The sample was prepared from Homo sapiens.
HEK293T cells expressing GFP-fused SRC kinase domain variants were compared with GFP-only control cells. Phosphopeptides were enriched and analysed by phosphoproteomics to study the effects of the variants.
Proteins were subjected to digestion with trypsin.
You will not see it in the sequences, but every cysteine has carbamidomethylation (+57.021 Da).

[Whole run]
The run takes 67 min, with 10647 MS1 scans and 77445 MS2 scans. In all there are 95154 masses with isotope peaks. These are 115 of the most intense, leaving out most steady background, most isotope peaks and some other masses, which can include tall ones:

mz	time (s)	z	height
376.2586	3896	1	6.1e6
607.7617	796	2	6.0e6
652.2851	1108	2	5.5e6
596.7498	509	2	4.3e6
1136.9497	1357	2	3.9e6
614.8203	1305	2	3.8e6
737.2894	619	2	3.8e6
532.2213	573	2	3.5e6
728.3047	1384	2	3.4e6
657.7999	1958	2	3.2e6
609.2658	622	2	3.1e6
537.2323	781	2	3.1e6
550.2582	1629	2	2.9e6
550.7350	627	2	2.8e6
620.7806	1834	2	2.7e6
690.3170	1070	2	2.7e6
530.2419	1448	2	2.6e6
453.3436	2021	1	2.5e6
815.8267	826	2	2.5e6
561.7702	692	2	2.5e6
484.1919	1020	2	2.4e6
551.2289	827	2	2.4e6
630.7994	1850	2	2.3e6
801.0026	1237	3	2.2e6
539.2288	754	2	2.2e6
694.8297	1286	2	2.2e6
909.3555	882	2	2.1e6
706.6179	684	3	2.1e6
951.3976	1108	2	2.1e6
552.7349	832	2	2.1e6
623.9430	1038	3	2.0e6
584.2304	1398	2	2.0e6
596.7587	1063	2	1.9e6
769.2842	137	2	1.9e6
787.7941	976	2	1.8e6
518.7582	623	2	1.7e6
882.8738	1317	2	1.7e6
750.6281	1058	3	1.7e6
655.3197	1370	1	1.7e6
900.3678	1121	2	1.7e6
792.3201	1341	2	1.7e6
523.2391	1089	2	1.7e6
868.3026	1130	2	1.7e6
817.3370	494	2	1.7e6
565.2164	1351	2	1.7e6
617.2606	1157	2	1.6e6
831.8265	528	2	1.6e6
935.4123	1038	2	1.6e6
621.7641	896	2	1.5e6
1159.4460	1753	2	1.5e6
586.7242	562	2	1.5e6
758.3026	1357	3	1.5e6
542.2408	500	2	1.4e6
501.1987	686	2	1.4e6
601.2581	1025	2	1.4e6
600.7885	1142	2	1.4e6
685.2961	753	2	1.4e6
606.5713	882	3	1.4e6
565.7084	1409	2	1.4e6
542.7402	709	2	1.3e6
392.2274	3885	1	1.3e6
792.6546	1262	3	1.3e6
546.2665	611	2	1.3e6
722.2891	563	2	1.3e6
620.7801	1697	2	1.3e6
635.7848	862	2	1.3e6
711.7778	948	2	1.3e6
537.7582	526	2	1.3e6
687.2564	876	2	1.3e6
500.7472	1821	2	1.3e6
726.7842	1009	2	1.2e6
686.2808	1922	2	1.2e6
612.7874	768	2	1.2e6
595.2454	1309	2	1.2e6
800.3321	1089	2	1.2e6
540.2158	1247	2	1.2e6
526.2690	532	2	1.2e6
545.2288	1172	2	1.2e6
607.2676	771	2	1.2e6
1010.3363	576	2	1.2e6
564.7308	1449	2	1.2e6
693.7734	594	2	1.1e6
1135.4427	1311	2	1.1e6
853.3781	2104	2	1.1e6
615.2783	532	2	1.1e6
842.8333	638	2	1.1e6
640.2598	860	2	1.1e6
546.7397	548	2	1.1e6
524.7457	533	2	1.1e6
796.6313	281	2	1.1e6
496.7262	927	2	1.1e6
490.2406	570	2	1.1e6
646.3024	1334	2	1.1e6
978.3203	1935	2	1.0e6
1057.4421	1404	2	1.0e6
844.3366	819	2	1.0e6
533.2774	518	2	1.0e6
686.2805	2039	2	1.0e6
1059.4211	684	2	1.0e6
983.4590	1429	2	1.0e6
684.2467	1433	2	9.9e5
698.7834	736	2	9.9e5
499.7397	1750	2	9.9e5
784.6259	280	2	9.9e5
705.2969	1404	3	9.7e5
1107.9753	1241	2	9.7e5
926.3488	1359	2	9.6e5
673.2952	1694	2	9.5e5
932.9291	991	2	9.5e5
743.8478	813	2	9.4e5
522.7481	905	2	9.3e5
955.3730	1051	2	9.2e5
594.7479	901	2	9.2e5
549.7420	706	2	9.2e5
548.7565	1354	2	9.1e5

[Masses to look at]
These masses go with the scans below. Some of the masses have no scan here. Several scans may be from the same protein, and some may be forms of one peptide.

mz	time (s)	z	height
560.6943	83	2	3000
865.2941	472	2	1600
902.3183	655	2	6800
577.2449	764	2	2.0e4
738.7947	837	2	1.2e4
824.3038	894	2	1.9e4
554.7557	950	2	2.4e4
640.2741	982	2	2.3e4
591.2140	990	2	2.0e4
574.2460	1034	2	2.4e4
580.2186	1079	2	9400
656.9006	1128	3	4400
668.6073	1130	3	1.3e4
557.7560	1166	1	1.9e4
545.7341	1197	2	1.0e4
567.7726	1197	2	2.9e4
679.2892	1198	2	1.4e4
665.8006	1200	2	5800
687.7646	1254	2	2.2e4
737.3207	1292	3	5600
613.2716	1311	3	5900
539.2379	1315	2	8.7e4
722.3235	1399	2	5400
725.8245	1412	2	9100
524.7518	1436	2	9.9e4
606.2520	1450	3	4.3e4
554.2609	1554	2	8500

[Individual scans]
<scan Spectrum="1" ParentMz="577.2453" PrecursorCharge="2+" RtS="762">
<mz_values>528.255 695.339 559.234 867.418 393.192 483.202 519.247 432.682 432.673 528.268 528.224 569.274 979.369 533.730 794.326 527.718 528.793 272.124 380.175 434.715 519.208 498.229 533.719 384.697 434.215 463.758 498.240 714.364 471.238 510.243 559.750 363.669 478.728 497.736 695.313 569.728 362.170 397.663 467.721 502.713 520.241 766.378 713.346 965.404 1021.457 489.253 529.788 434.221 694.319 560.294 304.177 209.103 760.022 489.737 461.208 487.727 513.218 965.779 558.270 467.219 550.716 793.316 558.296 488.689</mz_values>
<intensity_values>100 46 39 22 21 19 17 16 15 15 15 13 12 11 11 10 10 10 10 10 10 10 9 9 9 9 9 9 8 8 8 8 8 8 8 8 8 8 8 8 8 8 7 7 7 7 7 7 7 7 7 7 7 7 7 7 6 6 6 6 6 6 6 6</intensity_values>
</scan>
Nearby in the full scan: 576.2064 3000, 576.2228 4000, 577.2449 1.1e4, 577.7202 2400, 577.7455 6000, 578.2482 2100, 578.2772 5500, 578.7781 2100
Peptide candidates: {"STTAHS(+79.97)WQR": "confident"}
Annotated peaks: 528.255 -> precursor-H3PO4++, 695.339 -> y(5)-H3PO4, 867.418 -> y(7)-H3PO4, 483.202 -> y(7)++, 432.682 -> y(6)++, 979.369 -> b(8), 533.730 -> y(8)++, 272.124 -> b(3)-H2O, 434.715 -> y(7)-H3PO4++ 13C, 498.229 -> b(5), 434.215 -> y(7)-H3PO4++, 766.378 -> y(6)-H3PO4, 965.404 -> y(7), 489.253 -> y(3), 558.270 -> y(4)-H3PO4, 793.316 -> y(5)

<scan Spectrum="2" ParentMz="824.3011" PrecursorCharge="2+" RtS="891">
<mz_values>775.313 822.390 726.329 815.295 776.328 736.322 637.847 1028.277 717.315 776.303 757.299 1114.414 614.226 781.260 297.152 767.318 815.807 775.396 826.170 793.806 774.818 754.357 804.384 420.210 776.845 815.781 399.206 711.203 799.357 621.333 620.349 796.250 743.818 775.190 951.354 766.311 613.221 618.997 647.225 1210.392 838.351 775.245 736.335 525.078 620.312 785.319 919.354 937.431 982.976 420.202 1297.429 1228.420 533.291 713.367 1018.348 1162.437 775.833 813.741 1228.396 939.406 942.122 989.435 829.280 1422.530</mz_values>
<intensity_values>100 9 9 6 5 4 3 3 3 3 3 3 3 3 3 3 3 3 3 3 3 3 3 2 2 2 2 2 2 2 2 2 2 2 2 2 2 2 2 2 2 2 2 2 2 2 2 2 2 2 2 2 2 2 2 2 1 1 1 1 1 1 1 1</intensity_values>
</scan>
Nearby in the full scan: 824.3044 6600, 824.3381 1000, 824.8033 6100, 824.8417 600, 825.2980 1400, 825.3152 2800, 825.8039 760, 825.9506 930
Peptide candidates: {"RY(+79.97)SGS(+79.97)DSDSISEGK": "tentative", "RY(+79.97)S(+79.97)GSDSDSISEGK": "doubtful", "RYS(+79.97)GS(+79.97)DSDSISEGK": "doubtful"}
Annotated peaks (top candidate): 775.313 -> precursor-H3PO4++, 822.390 -> y(8), 815.295 -> precursor-H2O++, 1028.277 -> b(8), 804.384 -> y(8)-H2O, 420.210 -> y(4), 815.781 -> precursor-NH3++, 711.203 -> b(5), 613.221 -> b(5)-H3PO4, 1210.392 -> b(10)-H2O, 1297.429 -> b(11)-H2O, 533.291 -> y(5), 1228.396 -> b(10)

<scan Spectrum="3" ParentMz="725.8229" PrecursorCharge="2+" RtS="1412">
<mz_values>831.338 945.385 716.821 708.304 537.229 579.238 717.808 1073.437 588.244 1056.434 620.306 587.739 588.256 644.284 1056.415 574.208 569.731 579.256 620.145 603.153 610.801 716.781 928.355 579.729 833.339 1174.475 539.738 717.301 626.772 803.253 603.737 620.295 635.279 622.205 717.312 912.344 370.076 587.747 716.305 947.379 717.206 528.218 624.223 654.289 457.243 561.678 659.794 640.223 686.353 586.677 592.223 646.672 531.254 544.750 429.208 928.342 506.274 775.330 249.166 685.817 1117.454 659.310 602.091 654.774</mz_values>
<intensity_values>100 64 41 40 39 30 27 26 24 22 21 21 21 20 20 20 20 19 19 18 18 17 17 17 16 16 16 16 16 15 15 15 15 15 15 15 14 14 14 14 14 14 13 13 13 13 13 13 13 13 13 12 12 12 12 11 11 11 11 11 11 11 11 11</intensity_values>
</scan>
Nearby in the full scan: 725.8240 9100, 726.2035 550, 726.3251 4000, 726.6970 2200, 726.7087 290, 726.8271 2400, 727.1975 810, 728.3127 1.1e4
Peptide candidates: {"YITQNGDY(+79.97)QLR": "confident"}
Annotated peaks: 831.338 -> y(6), 945.385 -> y(7), 716.821 -> precursor-H2O++, 537.229 -> y(8)++, 579.238 -> y(9)-NH3++, 1073.437 -> y(8), 620.306 -> b(5), 644.284 -> y(10)++, 1056.415 -> y(8)-NH3, 928.355 -> y(7)-NH3, 1174.475 -> y(9), 635.279 -> y(10)-H2O++, 717.312 -> precursor-NH3++, 587.747 -> y(9)++, 528.218 -> y(8)-H2O++, 457.243 -> internal ITQN, 775.330 -> b(7)-NH3, 659.310 -> b(6)-H2O

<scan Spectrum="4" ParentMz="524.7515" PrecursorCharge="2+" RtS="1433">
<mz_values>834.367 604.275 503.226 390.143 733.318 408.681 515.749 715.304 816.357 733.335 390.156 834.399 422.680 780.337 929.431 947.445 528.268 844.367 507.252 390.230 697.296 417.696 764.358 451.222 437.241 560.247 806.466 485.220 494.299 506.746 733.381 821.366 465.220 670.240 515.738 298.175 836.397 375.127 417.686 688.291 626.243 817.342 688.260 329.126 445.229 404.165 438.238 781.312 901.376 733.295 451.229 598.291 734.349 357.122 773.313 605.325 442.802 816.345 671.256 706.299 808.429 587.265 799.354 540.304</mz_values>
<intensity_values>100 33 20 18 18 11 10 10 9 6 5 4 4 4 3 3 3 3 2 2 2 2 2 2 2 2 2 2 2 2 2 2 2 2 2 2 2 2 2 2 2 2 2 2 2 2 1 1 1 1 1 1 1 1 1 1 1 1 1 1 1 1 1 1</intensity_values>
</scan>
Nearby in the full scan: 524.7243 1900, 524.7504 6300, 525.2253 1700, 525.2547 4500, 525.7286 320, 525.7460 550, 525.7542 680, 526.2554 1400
Peptide candidates: {"TLTETIY(+79.97)K": "confident"}
Annotated peaks: 834.367 -> y(6), 604.275 -> y(4), 503.226 -> y(3), 390.143 -> y(2), 733.318 -> y(5), 408.681 -> y(6)-H2O++, 515.749 -> precursor-H2O++, 715.304 -> y(5)-H2O, 816.357 -> y(6)-H2O, 929.431 -> y(7)-H2O, 947.445 -> y(7), 528.268 -> b(5)-H2O, 485.220 -> y(3)-H2O, 465.220 -> y(7)-H2O++, 298.175 -> b(3)-H2O, 417.686 -> y(6)++, 817.342 -> y(6)-NH3, 329.126 -> internal IY(+79.97)-CO, 445.229 -> b(4), 357.122 -> internal IY(+79.97)

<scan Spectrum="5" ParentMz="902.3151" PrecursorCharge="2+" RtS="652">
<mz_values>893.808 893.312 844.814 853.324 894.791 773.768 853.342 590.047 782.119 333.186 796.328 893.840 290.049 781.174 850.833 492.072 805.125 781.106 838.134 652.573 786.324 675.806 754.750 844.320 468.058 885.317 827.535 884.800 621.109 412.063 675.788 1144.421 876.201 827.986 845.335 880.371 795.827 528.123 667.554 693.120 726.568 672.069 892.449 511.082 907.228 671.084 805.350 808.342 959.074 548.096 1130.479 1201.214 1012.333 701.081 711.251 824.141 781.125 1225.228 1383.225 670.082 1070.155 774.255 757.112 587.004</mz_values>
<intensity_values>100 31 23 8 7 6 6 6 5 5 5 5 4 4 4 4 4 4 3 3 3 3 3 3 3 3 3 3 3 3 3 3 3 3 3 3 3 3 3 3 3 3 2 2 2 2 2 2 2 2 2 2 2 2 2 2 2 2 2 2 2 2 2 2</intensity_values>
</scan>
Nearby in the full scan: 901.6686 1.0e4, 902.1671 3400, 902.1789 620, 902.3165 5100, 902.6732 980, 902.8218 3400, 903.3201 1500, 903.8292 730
Peptide candidates: {"QEPGGS(+79.97)HGS(+79.97)ETEDTGR": "doubtful", "QEPGGS(+79.97)HGSET(+79.97)EDTGR": "doubtful", "QEPGGSHGS(+79.97)ET(+79.97)EDTGR": "doubtful"}
Annotated peaks (top candidate): 893.808 -> precursor-NH3++, 893.312 -> precursor-H2O++, 853.324 -> precursor-H3PO4++, 773.768 -> y(14)++, 333.186 -> y(3)

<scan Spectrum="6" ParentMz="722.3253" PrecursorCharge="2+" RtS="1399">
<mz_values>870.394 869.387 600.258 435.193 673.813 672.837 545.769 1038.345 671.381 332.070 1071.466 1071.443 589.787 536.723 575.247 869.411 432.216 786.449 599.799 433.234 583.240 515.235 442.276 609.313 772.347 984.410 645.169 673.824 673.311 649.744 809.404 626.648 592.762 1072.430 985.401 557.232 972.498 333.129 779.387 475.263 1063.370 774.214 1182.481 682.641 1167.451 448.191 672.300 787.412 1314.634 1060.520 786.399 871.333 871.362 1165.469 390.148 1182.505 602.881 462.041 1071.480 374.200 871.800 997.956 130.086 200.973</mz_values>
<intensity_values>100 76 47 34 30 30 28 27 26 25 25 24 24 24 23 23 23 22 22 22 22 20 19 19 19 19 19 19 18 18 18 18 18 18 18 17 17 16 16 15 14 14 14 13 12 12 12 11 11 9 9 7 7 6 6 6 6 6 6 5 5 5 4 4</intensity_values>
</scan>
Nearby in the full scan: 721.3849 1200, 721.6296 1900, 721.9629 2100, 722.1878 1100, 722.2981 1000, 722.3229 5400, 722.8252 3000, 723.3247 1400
Peptide candidates: {"MLQSDPY(+79.97)SVPAR": "confident"}
Annotated peaks: 869.387 -> y(7), 600.258 -> y(10)++, 435.193 -> y(7)++, 1071.443 -> y(9), 575.247 -> b(5), 442.276 -> y(4), 772.347 -> y(6), 984.410 -> y(8), 557.232 -> b(5)-H2O, 1182.481 -> y(10)-NH3, 672.300 -> b(6)

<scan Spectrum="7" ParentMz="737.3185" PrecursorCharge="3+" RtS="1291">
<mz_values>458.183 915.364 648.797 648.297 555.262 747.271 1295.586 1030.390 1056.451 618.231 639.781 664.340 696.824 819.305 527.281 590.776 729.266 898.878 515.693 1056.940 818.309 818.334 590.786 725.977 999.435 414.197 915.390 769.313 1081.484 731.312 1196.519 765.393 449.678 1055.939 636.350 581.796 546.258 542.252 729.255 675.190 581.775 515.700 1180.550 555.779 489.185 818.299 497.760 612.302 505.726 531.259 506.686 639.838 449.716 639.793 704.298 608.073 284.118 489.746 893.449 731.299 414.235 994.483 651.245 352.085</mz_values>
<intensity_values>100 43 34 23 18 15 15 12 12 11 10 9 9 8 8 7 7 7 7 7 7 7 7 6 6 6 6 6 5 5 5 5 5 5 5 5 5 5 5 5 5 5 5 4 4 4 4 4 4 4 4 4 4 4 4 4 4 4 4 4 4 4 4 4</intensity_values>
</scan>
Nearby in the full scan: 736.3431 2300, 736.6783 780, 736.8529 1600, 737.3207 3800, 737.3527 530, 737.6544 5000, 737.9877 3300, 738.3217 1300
Peptide candidates: {"VDQALHTQTDADPAEEY(+79.97)AR": "confident"}
Annotated peaks: 458.183 -> y(7)++, 915.364 -> y(7), 648.797 -> b(12)++ 13C, 648.297 -> b(12)++, 555.262 -> b(10)++, 747.271 -> y(5), 1295.586 -> b(12), 1030.390 -> y(8), 618.231 -> y(4), 639.781 -> b(12)-NH3++, 664.340 -> b(6), 696.824 -> b(13)++, 527.281 -> b(5), 898.878 -> y(15)++, 818.309 -> y(6), 590.786 -> b(11)++, 414.197 -> b(4), 731.312 -> precursor-H2O+++, 765.393 -> b(7), 449.678 -> y(7)-NH3++, 1055.939 -> y(18)++, 636.350 -> a(6), 546.258 -> b(10)-H2O++, 729.255 -> y(5)-H2O, 581.775 -> b(11)-H2O++, 515.700 -> y(8)++, 1180.550 -> b(11), 489.185 -> y(3), 497.760 -> b(9)++, 506.686 -> y(8)-H2O++, 704.298 -> y(18)+++, 893.449 -> b(8), 994.483 -> b(9)

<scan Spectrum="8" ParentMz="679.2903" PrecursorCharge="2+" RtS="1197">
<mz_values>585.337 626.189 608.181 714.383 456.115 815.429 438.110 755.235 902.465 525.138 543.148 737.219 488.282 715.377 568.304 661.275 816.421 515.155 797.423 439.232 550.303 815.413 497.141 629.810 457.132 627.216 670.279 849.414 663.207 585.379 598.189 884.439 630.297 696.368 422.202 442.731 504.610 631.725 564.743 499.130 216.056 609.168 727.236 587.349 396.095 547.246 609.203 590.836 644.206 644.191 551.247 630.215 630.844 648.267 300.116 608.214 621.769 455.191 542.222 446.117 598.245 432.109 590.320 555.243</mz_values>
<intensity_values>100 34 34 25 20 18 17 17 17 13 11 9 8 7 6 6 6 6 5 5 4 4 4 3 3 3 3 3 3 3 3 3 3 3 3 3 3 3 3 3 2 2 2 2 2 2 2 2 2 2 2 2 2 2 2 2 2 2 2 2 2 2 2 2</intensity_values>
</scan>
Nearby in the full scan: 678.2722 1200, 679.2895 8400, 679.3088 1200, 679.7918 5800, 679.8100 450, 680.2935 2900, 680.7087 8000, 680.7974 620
Peptide candidates: {"(-17.03)-QTY(+79.97)STEPNNLK": "confident"}
Annotated peaks: 585.337 -> y(5), 626.189 -> b(5)-H2O, 714.383 -> y(6), 456.115 -> b(3), 815.429 -> y(7), 438.110 -> b(3)-H2O, 755.235 -> b(6)-H2O, 902.465 -> y(8), 525.138 -> b(4)-H2O, 543.148 -> b(4), 488.282 -> y(4), 568.304 -> y(5)-NH3, 515.155 -> a(4), 797.423 -> y(7)-H2O, 439.232 -> internal PNNL, 670.279 -> precursor-H2O++, 884.439 -> y(8)-H2O, 630.297 -> precursor-H3PO4++, 696.368 -> y(6)-H2O, 442.731 -> y(8)-H2O++, 564.743 -> y(9)-NH3++, 644.191 -> b(5), 455.191 -> internal EPNN

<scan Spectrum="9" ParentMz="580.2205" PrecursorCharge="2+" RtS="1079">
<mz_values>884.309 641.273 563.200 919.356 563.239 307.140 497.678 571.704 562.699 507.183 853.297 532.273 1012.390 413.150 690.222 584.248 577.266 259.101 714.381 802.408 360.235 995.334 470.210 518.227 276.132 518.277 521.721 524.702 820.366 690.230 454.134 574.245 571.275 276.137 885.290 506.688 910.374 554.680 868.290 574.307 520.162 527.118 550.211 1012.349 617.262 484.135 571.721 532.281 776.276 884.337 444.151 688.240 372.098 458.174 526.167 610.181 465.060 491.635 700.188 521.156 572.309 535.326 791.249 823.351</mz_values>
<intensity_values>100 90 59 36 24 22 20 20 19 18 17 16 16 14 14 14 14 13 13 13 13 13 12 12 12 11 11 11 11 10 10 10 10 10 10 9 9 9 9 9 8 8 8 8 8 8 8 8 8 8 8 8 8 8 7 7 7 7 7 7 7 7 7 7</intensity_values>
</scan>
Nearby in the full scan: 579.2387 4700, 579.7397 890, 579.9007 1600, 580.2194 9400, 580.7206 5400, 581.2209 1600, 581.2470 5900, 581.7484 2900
Peptide candidates: {"FQY(+79.97)GNYCK": "confident"}
Annotated peaks: 884.309 -> y(6), 641.273 -> y(5), 307.140 -> y(2), 571.704 -> precursor-NH3++, 853.297 -> b(6), 584.248 -> y(4), 995.334 -> y(7)-NH3, 470.210 -> y(3), 276.132 -> b(2), 690.230 -> b(5), 506.688 -> y(7)++, 1012.349 -> y(7)

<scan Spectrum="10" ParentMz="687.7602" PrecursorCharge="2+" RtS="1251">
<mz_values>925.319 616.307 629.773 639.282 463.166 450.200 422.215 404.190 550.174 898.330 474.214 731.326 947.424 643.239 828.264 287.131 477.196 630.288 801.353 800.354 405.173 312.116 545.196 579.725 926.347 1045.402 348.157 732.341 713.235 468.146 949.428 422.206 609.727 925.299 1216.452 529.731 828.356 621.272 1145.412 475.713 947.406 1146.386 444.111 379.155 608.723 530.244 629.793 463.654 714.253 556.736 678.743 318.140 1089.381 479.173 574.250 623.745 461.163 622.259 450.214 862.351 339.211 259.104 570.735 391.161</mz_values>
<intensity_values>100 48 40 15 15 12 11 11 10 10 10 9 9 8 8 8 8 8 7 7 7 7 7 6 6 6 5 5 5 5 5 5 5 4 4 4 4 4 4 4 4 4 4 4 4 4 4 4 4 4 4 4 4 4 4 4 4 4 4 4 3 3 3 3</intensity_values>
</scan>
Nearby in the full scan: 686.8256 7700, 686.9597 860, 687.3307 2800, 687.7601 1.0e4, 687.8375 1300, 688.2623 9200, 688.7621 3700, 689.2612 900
Peptide candidates: {"SAAGYPDYY(+79.97)CK": "fairly confident", "SAAGYPDY(+79.97)YCK": "doubtful"}
Annotated peaks (top candidate): 925.319 -> y(6), 463.166 -> y(6)++, 450.200 -> b(5), 550.174 -> y(3), 828.264 -> y(5), 287.131 -> b(4), 713.235 -> y(4), 422.206 -> a(5), 1216.452 -> y(9), 1145.412 -> y(8), 608.723 -> y(9)++, 678.743 -> precursor-H2O++

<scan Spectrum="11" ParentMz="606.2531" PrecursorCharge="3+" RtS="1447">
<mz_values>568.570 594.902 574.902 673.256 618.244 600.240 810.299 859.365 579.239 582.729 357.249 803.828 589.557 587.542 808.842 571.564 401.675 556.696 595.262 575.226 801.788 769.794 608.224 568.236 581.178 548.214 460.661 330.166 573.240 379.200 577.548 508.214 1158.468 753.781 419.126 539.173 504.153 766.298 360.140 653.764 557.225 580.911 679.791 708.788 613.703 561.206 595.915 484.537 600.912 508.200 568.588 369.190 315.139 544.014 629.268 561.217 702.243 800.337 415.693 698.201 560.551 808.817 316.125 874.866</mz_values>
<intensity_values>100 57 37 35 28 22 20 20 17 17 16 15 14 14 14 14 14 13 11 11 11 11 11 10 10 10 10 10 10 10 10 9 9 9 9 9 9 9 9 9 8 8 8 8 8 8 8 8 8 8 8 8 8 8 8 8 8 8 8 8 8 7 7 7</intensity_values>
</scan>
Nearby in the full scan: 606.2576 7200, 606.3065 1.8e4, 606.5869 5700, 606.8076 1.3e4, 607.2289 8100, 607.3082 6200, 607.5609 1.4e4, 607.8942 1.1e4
Peptide candidates: {"NPGNQAAY(+79.97)EHFETMK": "fairly confident"}
Annotated peaks: 618.244 -> y(9)++, 600.240 -> precursor-H2O+++, 582.729 -> y(8)++, 568.236 -> y(14)+++, 379.200 -> y(3), 766.298 -> y(12)-NH3++, 653.764 -> y(10)++, 708.788 -> y(11)-H2O++

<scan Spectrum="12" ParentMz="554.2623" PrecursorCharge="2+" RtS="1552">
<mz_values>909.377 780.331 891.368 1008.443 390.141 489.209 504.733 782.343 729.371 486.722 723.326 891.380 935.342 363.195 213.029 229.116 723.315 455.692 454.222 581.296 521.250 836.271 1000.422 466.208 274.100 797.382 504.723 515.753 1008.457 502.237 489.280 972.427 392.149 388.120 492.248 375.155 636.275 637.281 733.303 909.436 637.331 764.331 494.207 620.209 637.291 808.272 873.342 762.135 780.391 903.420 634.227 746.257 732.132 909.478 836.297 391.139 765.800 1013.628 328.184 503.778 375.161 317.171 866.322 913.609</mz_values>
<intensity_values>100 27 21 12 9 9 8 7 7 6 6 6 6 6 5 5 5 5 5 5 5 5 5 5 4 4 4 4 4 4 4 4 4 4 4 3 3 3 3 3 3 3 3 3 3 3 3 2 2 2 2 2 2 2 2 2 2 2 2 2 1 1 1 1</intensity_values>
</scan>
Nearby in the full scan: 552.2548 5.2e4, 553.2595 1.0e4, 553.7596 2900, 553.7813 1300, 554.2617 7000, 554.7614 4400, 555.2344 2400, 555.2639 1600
Peptide candidates: {"VVEGSFVY(+79.97)K": "confident"}
Annotated peaks: 909.377 -> y(7), 780.331 -> y(6), 891.368 -> y(7)-H2O, 1008.443 -> y(8), 390.141 -> y(2), 489.209 -> y(3), 229.116 -> internal VE, 723.315 -> y(5), 454.222 -> b(5)-H2O, 504.723 -> y(8)++, 636.275 -> y(4), 328.184 -> b(3)

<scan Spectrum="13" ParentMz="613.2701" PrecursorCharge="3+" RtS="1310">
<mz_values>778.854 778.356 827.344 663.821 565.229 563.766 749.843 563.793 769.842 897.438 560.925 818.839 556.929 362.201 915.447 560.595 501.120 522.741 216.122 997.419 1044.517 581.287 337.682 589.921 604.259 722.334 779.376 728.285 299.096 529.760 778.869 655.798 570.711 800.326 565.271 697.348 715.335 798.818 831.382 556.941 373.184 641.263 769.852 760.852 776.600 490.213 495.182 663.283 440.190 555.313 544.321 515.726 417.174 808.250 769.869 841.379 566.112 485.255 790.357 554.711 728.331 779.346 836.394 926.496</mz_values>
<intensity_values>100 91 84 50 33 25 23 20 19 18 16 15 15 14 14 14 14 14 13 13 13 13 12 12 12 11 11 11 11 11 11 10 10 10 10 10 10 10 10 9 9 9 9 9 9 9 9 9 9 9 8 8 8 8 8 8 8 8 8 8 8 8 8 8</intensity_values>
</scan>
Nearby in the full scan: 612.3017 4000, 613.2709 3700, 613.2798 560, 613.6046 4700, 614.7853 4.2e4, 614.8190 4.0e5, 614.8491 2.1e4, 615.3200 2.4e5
Peptide candidates: {"ALGGDVS(+79.97)DQSLESHSQK": "leaning", "ALGGDVSDQS(+79.97)LESHSQK": "doubtful", "ALGGDVSDQSLES(+79.97)HSQK": "doubtful"}
Annotated peaks (top candidate): 778.854 -> y(15)-H3PO4++ 13C, 778.356 -> y(15)-H3PO4++, 827.344 -> y(15)++, 663.821 -> y(12)-H3PO4++, 749.843 -> y(14)-H3PO4++, 897.438 -> y(8)-H2O, 818.839 -> y(15)-NH3++, 362.201 -> y(3), 915.447 -> y(8), 715.335 -> y(6), 798.818 -> y(14)++, 663.283 -> y(11)++, 440.190 -> internal SHSQ

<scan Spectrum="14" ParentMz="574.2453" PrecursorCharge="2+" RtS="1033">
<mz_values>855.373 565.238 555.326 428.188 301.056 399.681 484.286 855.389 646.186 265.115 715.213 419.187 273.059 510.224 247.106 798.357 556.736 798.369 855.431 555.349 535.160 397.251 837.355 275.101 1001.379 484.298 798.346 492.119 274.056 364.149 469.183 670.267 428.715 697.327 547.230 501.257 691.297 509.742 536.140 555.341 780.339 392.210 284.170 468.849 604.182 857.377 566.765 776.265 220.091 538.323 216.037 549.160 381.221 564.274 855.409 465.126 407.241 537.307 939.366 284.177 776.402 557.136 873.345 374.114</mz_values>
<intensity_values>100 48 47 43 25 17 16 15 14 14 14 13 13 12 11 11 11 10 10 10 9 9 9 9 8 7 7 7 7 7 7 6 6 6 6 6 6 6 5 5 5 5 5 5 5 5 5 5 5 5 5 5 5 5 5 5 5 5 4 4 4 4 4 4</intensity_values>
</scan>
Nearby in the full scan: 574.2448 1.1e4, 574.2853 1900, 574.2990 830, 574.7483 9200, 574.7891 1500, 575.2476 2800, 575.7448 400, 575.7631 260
Peptide candidates: {"EYGY(+79.97)ASLHK": "confident"}
Annotated peaks: 855.373 -> y(7), 565.238 -> precursor-H2O++, 555.326 -> y(5), 428.188 -> y(7)++, 301.056 -> internal GY(+79.97), 399.681 -> y(6)++, 484.286 -> y(4), 646.186 -> b(5)-H2O, 265.115 -> a(2), 419.187 -> y(7)-H2O++, 798.357 -> y(6), 535.160 -> internal YGY(+79.97)A, 397.251 -> y(3), 837.355 -> y(7)-H2O, 275.101 -> b(2)-H2O, 1001.379 -> b(8), 780.339 -> y(6)-H2O, 284.170 -> y(2), 537.307 -> y(5)-H2O

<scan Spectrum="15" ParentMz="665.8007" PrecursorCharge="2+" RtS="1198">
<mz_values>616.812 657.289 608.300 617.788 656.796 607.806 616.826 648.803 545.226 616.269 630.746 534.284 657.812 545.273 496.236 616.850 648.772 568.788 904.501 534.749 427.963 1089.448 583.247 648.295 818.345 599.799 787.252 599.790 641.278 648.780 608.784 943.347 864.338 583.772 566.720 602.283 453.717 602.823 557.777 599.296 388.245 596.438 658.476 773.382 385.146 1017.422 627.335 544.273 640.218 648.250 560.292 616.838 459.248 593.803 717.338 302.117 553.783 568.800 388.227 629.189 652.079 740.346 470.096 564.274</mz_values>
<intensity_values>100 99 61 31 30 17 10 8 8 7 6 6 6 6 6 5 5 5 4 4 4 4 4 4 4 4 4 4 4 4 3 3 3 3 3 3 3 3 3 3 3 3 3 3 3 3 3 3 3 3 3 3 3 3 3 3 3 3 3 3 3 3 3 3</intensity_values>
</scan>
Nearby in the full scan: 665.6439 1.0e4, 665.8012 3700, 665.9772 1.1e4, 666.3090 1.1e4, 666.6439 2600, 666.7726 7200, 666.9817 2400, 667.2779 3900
Peptide candidates: {"QISFNGS(+79.97)EGRR": "tentative", "QIS(+79.97)FNGSEGRR": "doubtful"}
Annotated peaks (top candidate): 616.812 -> precursor-H3PO4++, 657.289 -> precursor-NH3++, 656.796 -> precursor-H2O++, 545.226 -> y(9)++, 496.236 -> y(9)-H3PO4++, 1089.448 -> y(9), 943.347 -> b(8), 388.245 -> y(3)

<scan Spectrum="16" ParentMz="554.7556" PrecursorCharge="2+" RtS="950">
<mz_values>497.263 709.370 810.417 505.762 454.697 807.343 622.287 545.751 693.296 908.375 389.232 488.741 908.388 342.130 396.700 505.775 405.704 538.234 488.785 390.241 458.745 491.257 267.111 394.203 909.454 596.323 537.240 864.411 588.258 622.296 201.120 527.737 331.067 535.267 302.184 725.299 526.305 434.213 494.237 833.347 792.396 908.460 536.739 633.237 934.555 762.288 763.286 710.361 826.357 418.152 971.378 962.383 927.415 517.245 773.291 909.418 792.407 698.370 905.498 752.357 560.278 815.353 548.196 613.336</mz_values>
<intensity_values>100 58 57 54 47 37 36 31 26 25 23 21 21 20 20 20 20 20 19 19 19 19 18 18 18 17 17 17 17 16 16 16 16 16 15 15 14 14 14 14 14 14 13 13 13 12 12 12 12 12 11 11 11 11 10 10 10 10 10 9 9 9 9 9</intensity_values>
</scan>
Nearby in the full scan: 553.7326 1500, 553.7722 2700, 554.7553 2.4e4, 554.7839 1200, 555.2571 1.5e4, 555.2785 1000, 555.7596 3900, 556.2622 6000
Peptide candidates: {"SLTNS(+79.97)HLEK": "confident"}
Annotated peaks: 709.370 -> y(6)-H3PO4, 810.417 -> y(7)-H3PO4, 505.762 -> precursor-H3PO4++, 454.697 -> y(7)++, 807.343 -> y(6), 545.751 -> precursor-H2O++, 693.296 -> y(5), 389.232 -> y(3), 908.388 -> y(7), 405.704 -> y(7)-H3PO4++, 864.411 -> b(8)-H3PO4, 622.296 -> b(6)-H3PO4, 201.120 -> b(2), 526.305 -> y(4), 833.347 -> b(7), 962.383 -> b(8), 815.353 -> b(7)-H2O

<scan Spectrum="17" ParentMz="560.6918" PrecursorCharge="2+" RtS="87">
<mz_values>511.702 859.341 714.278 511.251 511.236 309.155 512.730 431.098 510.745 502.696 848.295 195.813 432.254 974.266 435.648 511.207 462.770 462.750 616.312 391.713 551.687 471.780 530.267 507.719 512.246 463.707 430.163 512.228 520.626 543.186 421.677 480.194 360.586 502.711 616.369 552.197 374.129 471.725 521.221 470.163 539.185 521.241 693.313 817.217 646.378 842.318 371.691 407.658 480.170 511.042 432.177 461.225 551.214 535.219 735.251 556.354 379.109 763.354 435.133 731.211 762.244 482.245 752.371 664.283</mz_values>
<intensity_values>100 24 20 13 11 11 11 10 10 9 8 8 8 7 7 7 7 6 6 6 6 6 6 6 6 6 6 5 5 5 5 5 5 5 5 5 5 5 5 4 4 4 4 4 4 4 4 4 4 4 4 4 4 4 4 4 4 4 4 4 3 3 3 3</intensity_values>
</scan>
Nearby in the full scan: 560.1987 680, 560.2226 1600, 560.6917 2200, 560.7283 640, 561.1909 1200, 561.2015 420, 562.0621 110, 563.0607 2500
Peptide candidates: {"YY(+79.97)S(+79.97)DREK": "fairly confident", "Y(+79.97)YS(+79.97)DREK": "doubtful"}
Annotated peaks (top candidate): 511.702 -> precursor-H3PO4++, 859.341 -> y(6)-H3PO4, 714.278 -> y(5), 432.254 -> y(3), 974.266 -> b(6), 616.312 -> y(5)-H3PO4, 551.687 -> precursor-H2O++, 530.267 -> y(4)-NH3, 430.163 -> y(6)-H3PO4++, 374.129 -> b(5)-H3PO4++, 470.163 -> y(6)-H2O++, 379.109 -> a(2)

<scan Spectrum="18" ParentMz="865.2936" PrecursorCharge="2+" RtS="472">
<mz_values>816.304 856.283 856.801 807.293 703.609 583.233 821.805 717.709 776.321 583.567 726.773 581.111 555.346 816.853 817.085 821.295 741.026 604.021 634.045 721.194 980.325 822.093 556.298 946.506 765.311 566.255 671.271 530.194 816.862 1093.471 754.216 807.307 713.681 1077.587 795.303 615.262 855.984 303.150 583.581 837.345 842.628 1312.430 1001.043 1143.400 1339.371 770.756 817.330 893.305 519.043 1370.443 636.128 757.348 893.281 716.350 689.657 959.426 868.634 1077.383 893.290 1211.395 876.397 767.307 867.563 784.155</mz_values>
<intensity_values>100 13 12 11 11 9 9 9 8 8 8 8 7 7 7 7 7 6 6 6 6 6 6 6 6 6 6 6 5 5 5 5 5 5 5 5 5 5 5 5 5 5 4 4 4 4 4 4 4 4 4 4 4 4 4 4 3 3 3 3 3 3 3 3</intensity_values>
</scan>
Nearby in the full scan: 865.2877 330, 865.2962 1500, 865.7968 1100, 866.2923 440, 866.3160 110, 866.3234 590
Peptide candidates: {"RSHDS(+79.97)DDSDY(+79.97)ASSK": "doubtful", "RSHDS(+79.97)DDSDYASS(+79.97)K": "doubtful", "RS(+79.97)HDSDDSDY(+79.97)ASSK": "doubtful", "RSHDS(+79.97)DDSDYAS(+79.97)SK": "doubtful"}
Annotated peaks (top candidate): 816.304 -> precursor-H3PO4++, 856.283 -> precursor-H2O++, 980.325 -> b(8), 795.303 -> b(7)-H3PO4, 893.281 -> b(7)

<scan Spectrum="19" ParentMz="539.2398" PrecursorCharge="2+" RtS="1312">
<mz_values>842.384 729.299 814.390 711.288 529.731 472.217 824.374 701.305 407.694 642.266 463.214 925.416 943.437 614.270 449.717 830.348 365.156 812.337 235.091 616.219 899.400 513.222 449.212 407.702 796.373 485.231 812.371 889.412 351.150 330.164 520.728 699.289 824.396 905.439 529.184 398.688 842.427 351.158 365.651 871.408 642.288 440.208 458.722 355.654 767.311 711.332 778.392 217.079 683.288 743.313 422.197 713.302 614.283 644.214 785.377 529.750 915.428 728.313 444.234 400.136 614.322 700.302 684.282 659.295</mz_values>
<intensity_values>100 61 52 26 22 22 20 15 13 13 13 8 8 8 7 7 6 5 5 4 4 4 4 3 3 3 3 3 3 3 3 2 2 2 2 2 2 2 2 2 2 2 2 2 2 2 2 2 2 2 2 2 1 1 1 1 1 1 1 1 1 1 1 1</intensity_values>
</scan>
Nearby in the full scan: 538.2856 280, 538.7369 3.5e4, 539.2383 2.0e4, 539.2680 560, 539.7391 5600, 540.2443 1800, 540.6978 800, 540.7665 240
Peptide candidates: no peptide assigned

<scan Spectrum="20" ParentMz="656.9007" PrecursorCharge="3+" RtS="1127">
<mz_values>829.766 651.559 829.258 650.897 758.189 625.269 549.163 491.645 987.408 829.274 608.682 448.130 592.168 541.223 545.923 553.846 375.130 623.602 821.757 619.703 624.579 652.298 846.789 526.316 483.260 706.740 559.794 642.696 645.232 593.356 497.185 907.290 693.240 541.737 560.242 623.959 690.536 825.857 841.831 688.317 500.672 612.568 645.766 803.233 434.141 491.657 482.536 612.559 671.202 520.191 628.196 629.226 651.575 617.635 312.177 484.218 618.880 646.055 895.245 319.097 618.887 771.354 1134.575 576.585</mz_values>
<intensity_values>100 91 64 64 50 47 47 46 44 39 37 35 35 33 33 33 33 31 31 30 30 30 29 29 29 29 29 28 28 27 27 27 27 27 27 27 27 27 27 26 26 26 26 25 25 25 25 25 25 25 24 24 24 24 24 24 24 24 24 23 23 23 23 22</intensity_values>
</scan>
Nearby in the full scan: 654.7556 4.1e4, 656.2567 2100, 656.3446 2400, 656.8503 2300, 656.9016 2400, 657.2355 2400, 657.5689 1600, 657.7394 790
Peptide candidates: {"DY(+79.97)RY(+79.97)HSDWQMDHR": "fairly confident"}
Annotated peaks: 829.766 -> b(11)++ 13C, 829.258 -> b(11)++, 650.897 -> precursor-H2O+++, 758.189 -> b(4), 549.163 -> b(7)++, 491.645 -> b(6)++, 987.408 -> y(7), 448.130 -> b(5)++, 541.223 -> y(4)-NH3, 375.130 -> internal QMD, 312.177 -> y(2), 895.245 -> b(5)

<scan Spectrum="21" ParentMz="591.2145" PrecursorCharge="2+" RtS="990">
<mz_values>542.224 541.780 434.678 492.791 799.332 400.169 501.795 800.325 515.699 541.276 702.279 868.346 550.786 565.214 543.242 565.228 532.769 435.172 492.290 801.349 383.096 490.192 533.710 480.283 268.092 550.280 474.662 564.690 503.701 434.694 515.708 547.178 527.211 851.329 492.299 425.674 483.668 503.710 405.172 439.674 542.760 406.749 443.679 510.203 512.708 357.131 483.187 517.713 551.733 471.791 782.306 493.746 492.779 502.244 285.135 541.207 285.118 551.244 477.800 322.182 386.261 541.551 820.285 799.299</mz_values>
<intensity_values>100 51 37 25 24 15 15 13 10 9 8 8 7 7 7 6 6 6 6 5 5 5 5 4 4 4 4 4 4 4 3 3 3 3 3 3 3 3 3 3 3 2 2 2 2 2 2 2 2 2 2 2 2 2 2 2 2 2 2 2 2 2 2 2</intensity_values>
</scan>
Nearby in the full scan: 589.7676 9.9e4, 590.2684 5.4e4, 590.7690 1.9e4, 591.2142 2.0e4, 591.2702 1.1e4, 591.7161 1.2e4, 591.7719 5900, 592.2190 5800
Peptide candidates: {"SQS(+79.97)PHY(+79.97)FR": "confident"}
Annotated peaks: 542.224 -> precursor-H3PO4++, 434.678 -> y(6)-H3PO4++, 799.332 -> y(5), 400.169 -> y(5)++, 702.279 -> y(4), 868.346 -> y(6)-H3PO4, 565.214 -> y(3), 383.096 -> b(3), 474.662 -> y(6)-H2O++, 483.668 -> y(6)++, 782.306 -> y(5)-NH3, 285.118 -> b(3)-H3PO4

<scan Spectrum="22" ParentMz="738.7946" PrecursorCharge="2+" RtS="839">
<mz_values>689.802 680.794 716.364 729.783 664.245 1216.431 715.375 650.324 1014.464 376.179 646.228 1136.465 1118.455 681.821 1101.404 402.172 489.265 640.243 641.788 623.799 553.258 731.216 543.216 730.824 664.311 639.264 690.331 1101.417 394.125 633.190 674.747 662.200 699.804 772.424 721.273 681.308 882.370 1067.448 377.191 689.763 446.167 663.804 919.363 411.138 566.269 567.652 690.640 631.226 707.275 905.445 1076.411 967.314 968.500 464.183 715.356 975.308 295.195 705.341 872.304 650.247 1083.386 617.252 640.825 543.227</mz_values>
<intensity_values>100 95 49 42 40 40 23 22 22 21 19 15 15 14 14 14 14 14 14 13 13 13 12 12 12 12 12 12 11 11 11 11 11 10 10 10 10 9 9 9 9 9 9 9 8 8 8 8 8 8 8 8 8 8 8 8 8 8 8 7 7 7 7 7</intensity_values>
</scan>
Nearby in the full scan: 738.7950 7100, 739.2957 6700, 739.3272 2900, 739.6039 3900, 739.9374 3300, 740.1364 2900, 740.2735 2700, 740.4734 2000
Peptide candidates: {"S(+79.97)RSTTAHS(+79.97)WQR": "leaning", "SRS(+79.97)TTAHS(+79.97)WQR": "doubtful"}
Annotated peaks (top candidate): 689.802 -> precursor-H3PO4++, 729.783 -> precursor-H2O++, 1136.465 -> y(9)-NH3, 489.265 -> y(3), 411.138 -> b(3), 1076.411 -> b(9)-H3PO4

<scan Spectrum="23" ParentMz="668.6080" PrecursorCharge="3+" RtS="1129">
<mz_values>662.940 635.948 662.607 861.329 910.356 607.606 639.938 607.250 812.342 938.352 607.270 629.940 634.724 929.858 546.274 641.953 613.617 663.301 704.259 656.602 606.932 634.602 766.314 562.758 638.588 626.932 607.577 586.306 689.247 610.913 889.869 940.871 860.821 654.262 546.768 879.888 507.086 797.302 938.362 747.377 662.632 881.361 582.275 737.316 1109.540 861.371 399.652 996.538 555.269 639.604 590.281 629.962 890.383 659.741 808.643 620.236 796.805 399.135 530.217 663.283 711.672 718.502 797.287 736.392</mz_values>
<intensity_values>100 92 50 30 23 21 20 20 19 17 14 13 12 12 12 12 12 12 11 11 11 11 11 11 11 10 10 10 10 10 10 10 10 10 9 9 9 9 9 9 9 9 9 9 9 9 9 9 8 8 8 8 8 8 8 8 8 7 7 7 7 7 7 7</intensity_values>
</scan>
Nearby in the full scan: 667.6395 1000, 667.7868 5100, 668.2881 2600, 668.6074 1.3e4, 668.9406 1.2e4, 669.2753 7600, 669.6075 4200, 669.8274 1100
Peptide candidates: {"SPY(+79.97)GSRS(+79.97)PFEHSVEHK": "tentative", "SPYGS(+79.97)RS(+79.97)PFEHSVEHK": "doubtful", "SPY(+79.97)GS(+79.97)RSPFEHSVEHK": "doubtful"}
Annotated peaks (top candidate): 662.940 -> precursor-NH3+++, 635.948 -> precursor-H3PO4+++, 662.607 -> precursor-H2O+++, 910.356 -> y(14)++, 634.724 -> b(10)++, 546.274 -> y(9)-H2O++, 860.821 -> b(14)++, 654.262 -> b(11)-H3PO4++, 546.768 -> y(9)-NH3++, 797.302 -> b(7)-H3PO4, 1109.540 -> y(9), 861.371 -> y(14)-H3PO4++, 555.269 -> y(9)++

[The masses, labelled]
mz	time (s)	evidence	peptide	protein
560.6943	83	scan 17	YY(+79.97)S(+79.97)DREK (site uncertain)	CHD1
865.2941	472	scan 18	RSHDS(+79.97)DDSDY(+79.97)ASSK (only a guess)	GPATCH8, if the peptide is right
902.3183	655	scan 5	QEPGGS(+79.97)HGS(+79.97)ETEDTGR (only a guess)	GPATCH8, if the peptide is right
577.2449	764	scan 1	STTAHS(+79.97)WQR	GPATCH8
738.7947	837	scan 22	S(+79.97)RSTTAHS(+79.97)WQR (uncertain)	GPATCH8, if the peptide is right
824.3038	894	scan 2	RY(+79.97)SGS(+79.97)DSDSISEGK (site uncertain)	CHD1
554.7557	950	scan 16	SLTNS(+79.97)HLEK	SLC38A1
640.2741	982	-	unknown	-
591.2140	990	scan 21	SQS(+79.97)PHY(+79.97)FR	GPATCH8
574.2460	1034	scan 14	EYGY(+79.97)ASLHK	CHD1
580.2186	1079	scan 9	FQY(+79.97)GNYCK	MEPCE
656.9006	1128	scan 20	DY(+79.97)RY(+79.97)HSDWQMDHR	CHD1
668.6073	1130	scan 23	SPY(+79.97)GSRS(+79.97)PFEHSVEHK (uncertain)	CHD1, if the peptide is right
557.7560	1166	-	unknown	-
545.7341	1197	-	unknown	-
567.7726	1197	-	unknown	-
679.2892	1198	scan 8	(-17.03)-QTY(+79.97)STEPNNLK	RPL28
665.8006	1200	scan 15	QISFNGS(+79.97)EGRR (uncertain)	CHD1, if the peptide is right
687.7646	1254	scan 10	SAAGYPDYY(+79.97)CK (site uncertain)	CHD1
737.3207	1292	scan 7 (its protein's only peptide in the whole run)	VDQALHTQTDADPAEEY(+79.97)AR	THOP1 (rests on one peptide)
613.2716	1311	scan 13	ALGGDVS(+79.97)DQSLESHSQK (site uncertain)	GPATCH8
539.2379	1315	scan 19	unknown	-
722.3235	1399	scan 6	MLQSDPY(+79.97)SVPAR	VCL
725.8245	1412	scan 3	YITQNGDY(+79.97)QLR	AP1M1
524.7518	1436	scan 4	TLTETIY(+79.97)K	MEPCE
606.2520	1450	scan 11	NPGNQAAY(+79.97)EHFETMK	VCL
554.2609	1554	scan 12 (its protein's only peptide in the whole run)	VVEGSFVY(+79.97)K	GDI1 (rests on one peptide)

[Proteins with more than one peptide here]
- Scans 1, 13 and 21: 3 peptides of G patch domain-containing protein 8 (GPATCH8, Q9UKJ3). These scans cover residues 485-501, 976-984 and 1033-1040 of its 1502 residues. Scans 5, 18 and 22 may belong here too.
- Scans 2, 10, 14, 17 and 20: 5 peptides of Chromodomain-helicase-DNA-binding protein 1 (CHD1, O14646). These scans cover residues 402-412, 680-688, 1094-1107, 1597-1603 and 1657-1669 of its 1710 residues. Scans 15 and 23 may belong here too.
- Scans 4 and 9: 2 peptides of 7SK snRNA methylphosphate capping enzyme (MEPCE, Q7L2J0). These scans cover residues 413-420 and 628-635 of its 689 residues.
- Scans 6 and 11: 2 peptides of Vinculin (VCL, P18206). These scans cover residues 94-105 and 685-699 of its 1134 residues.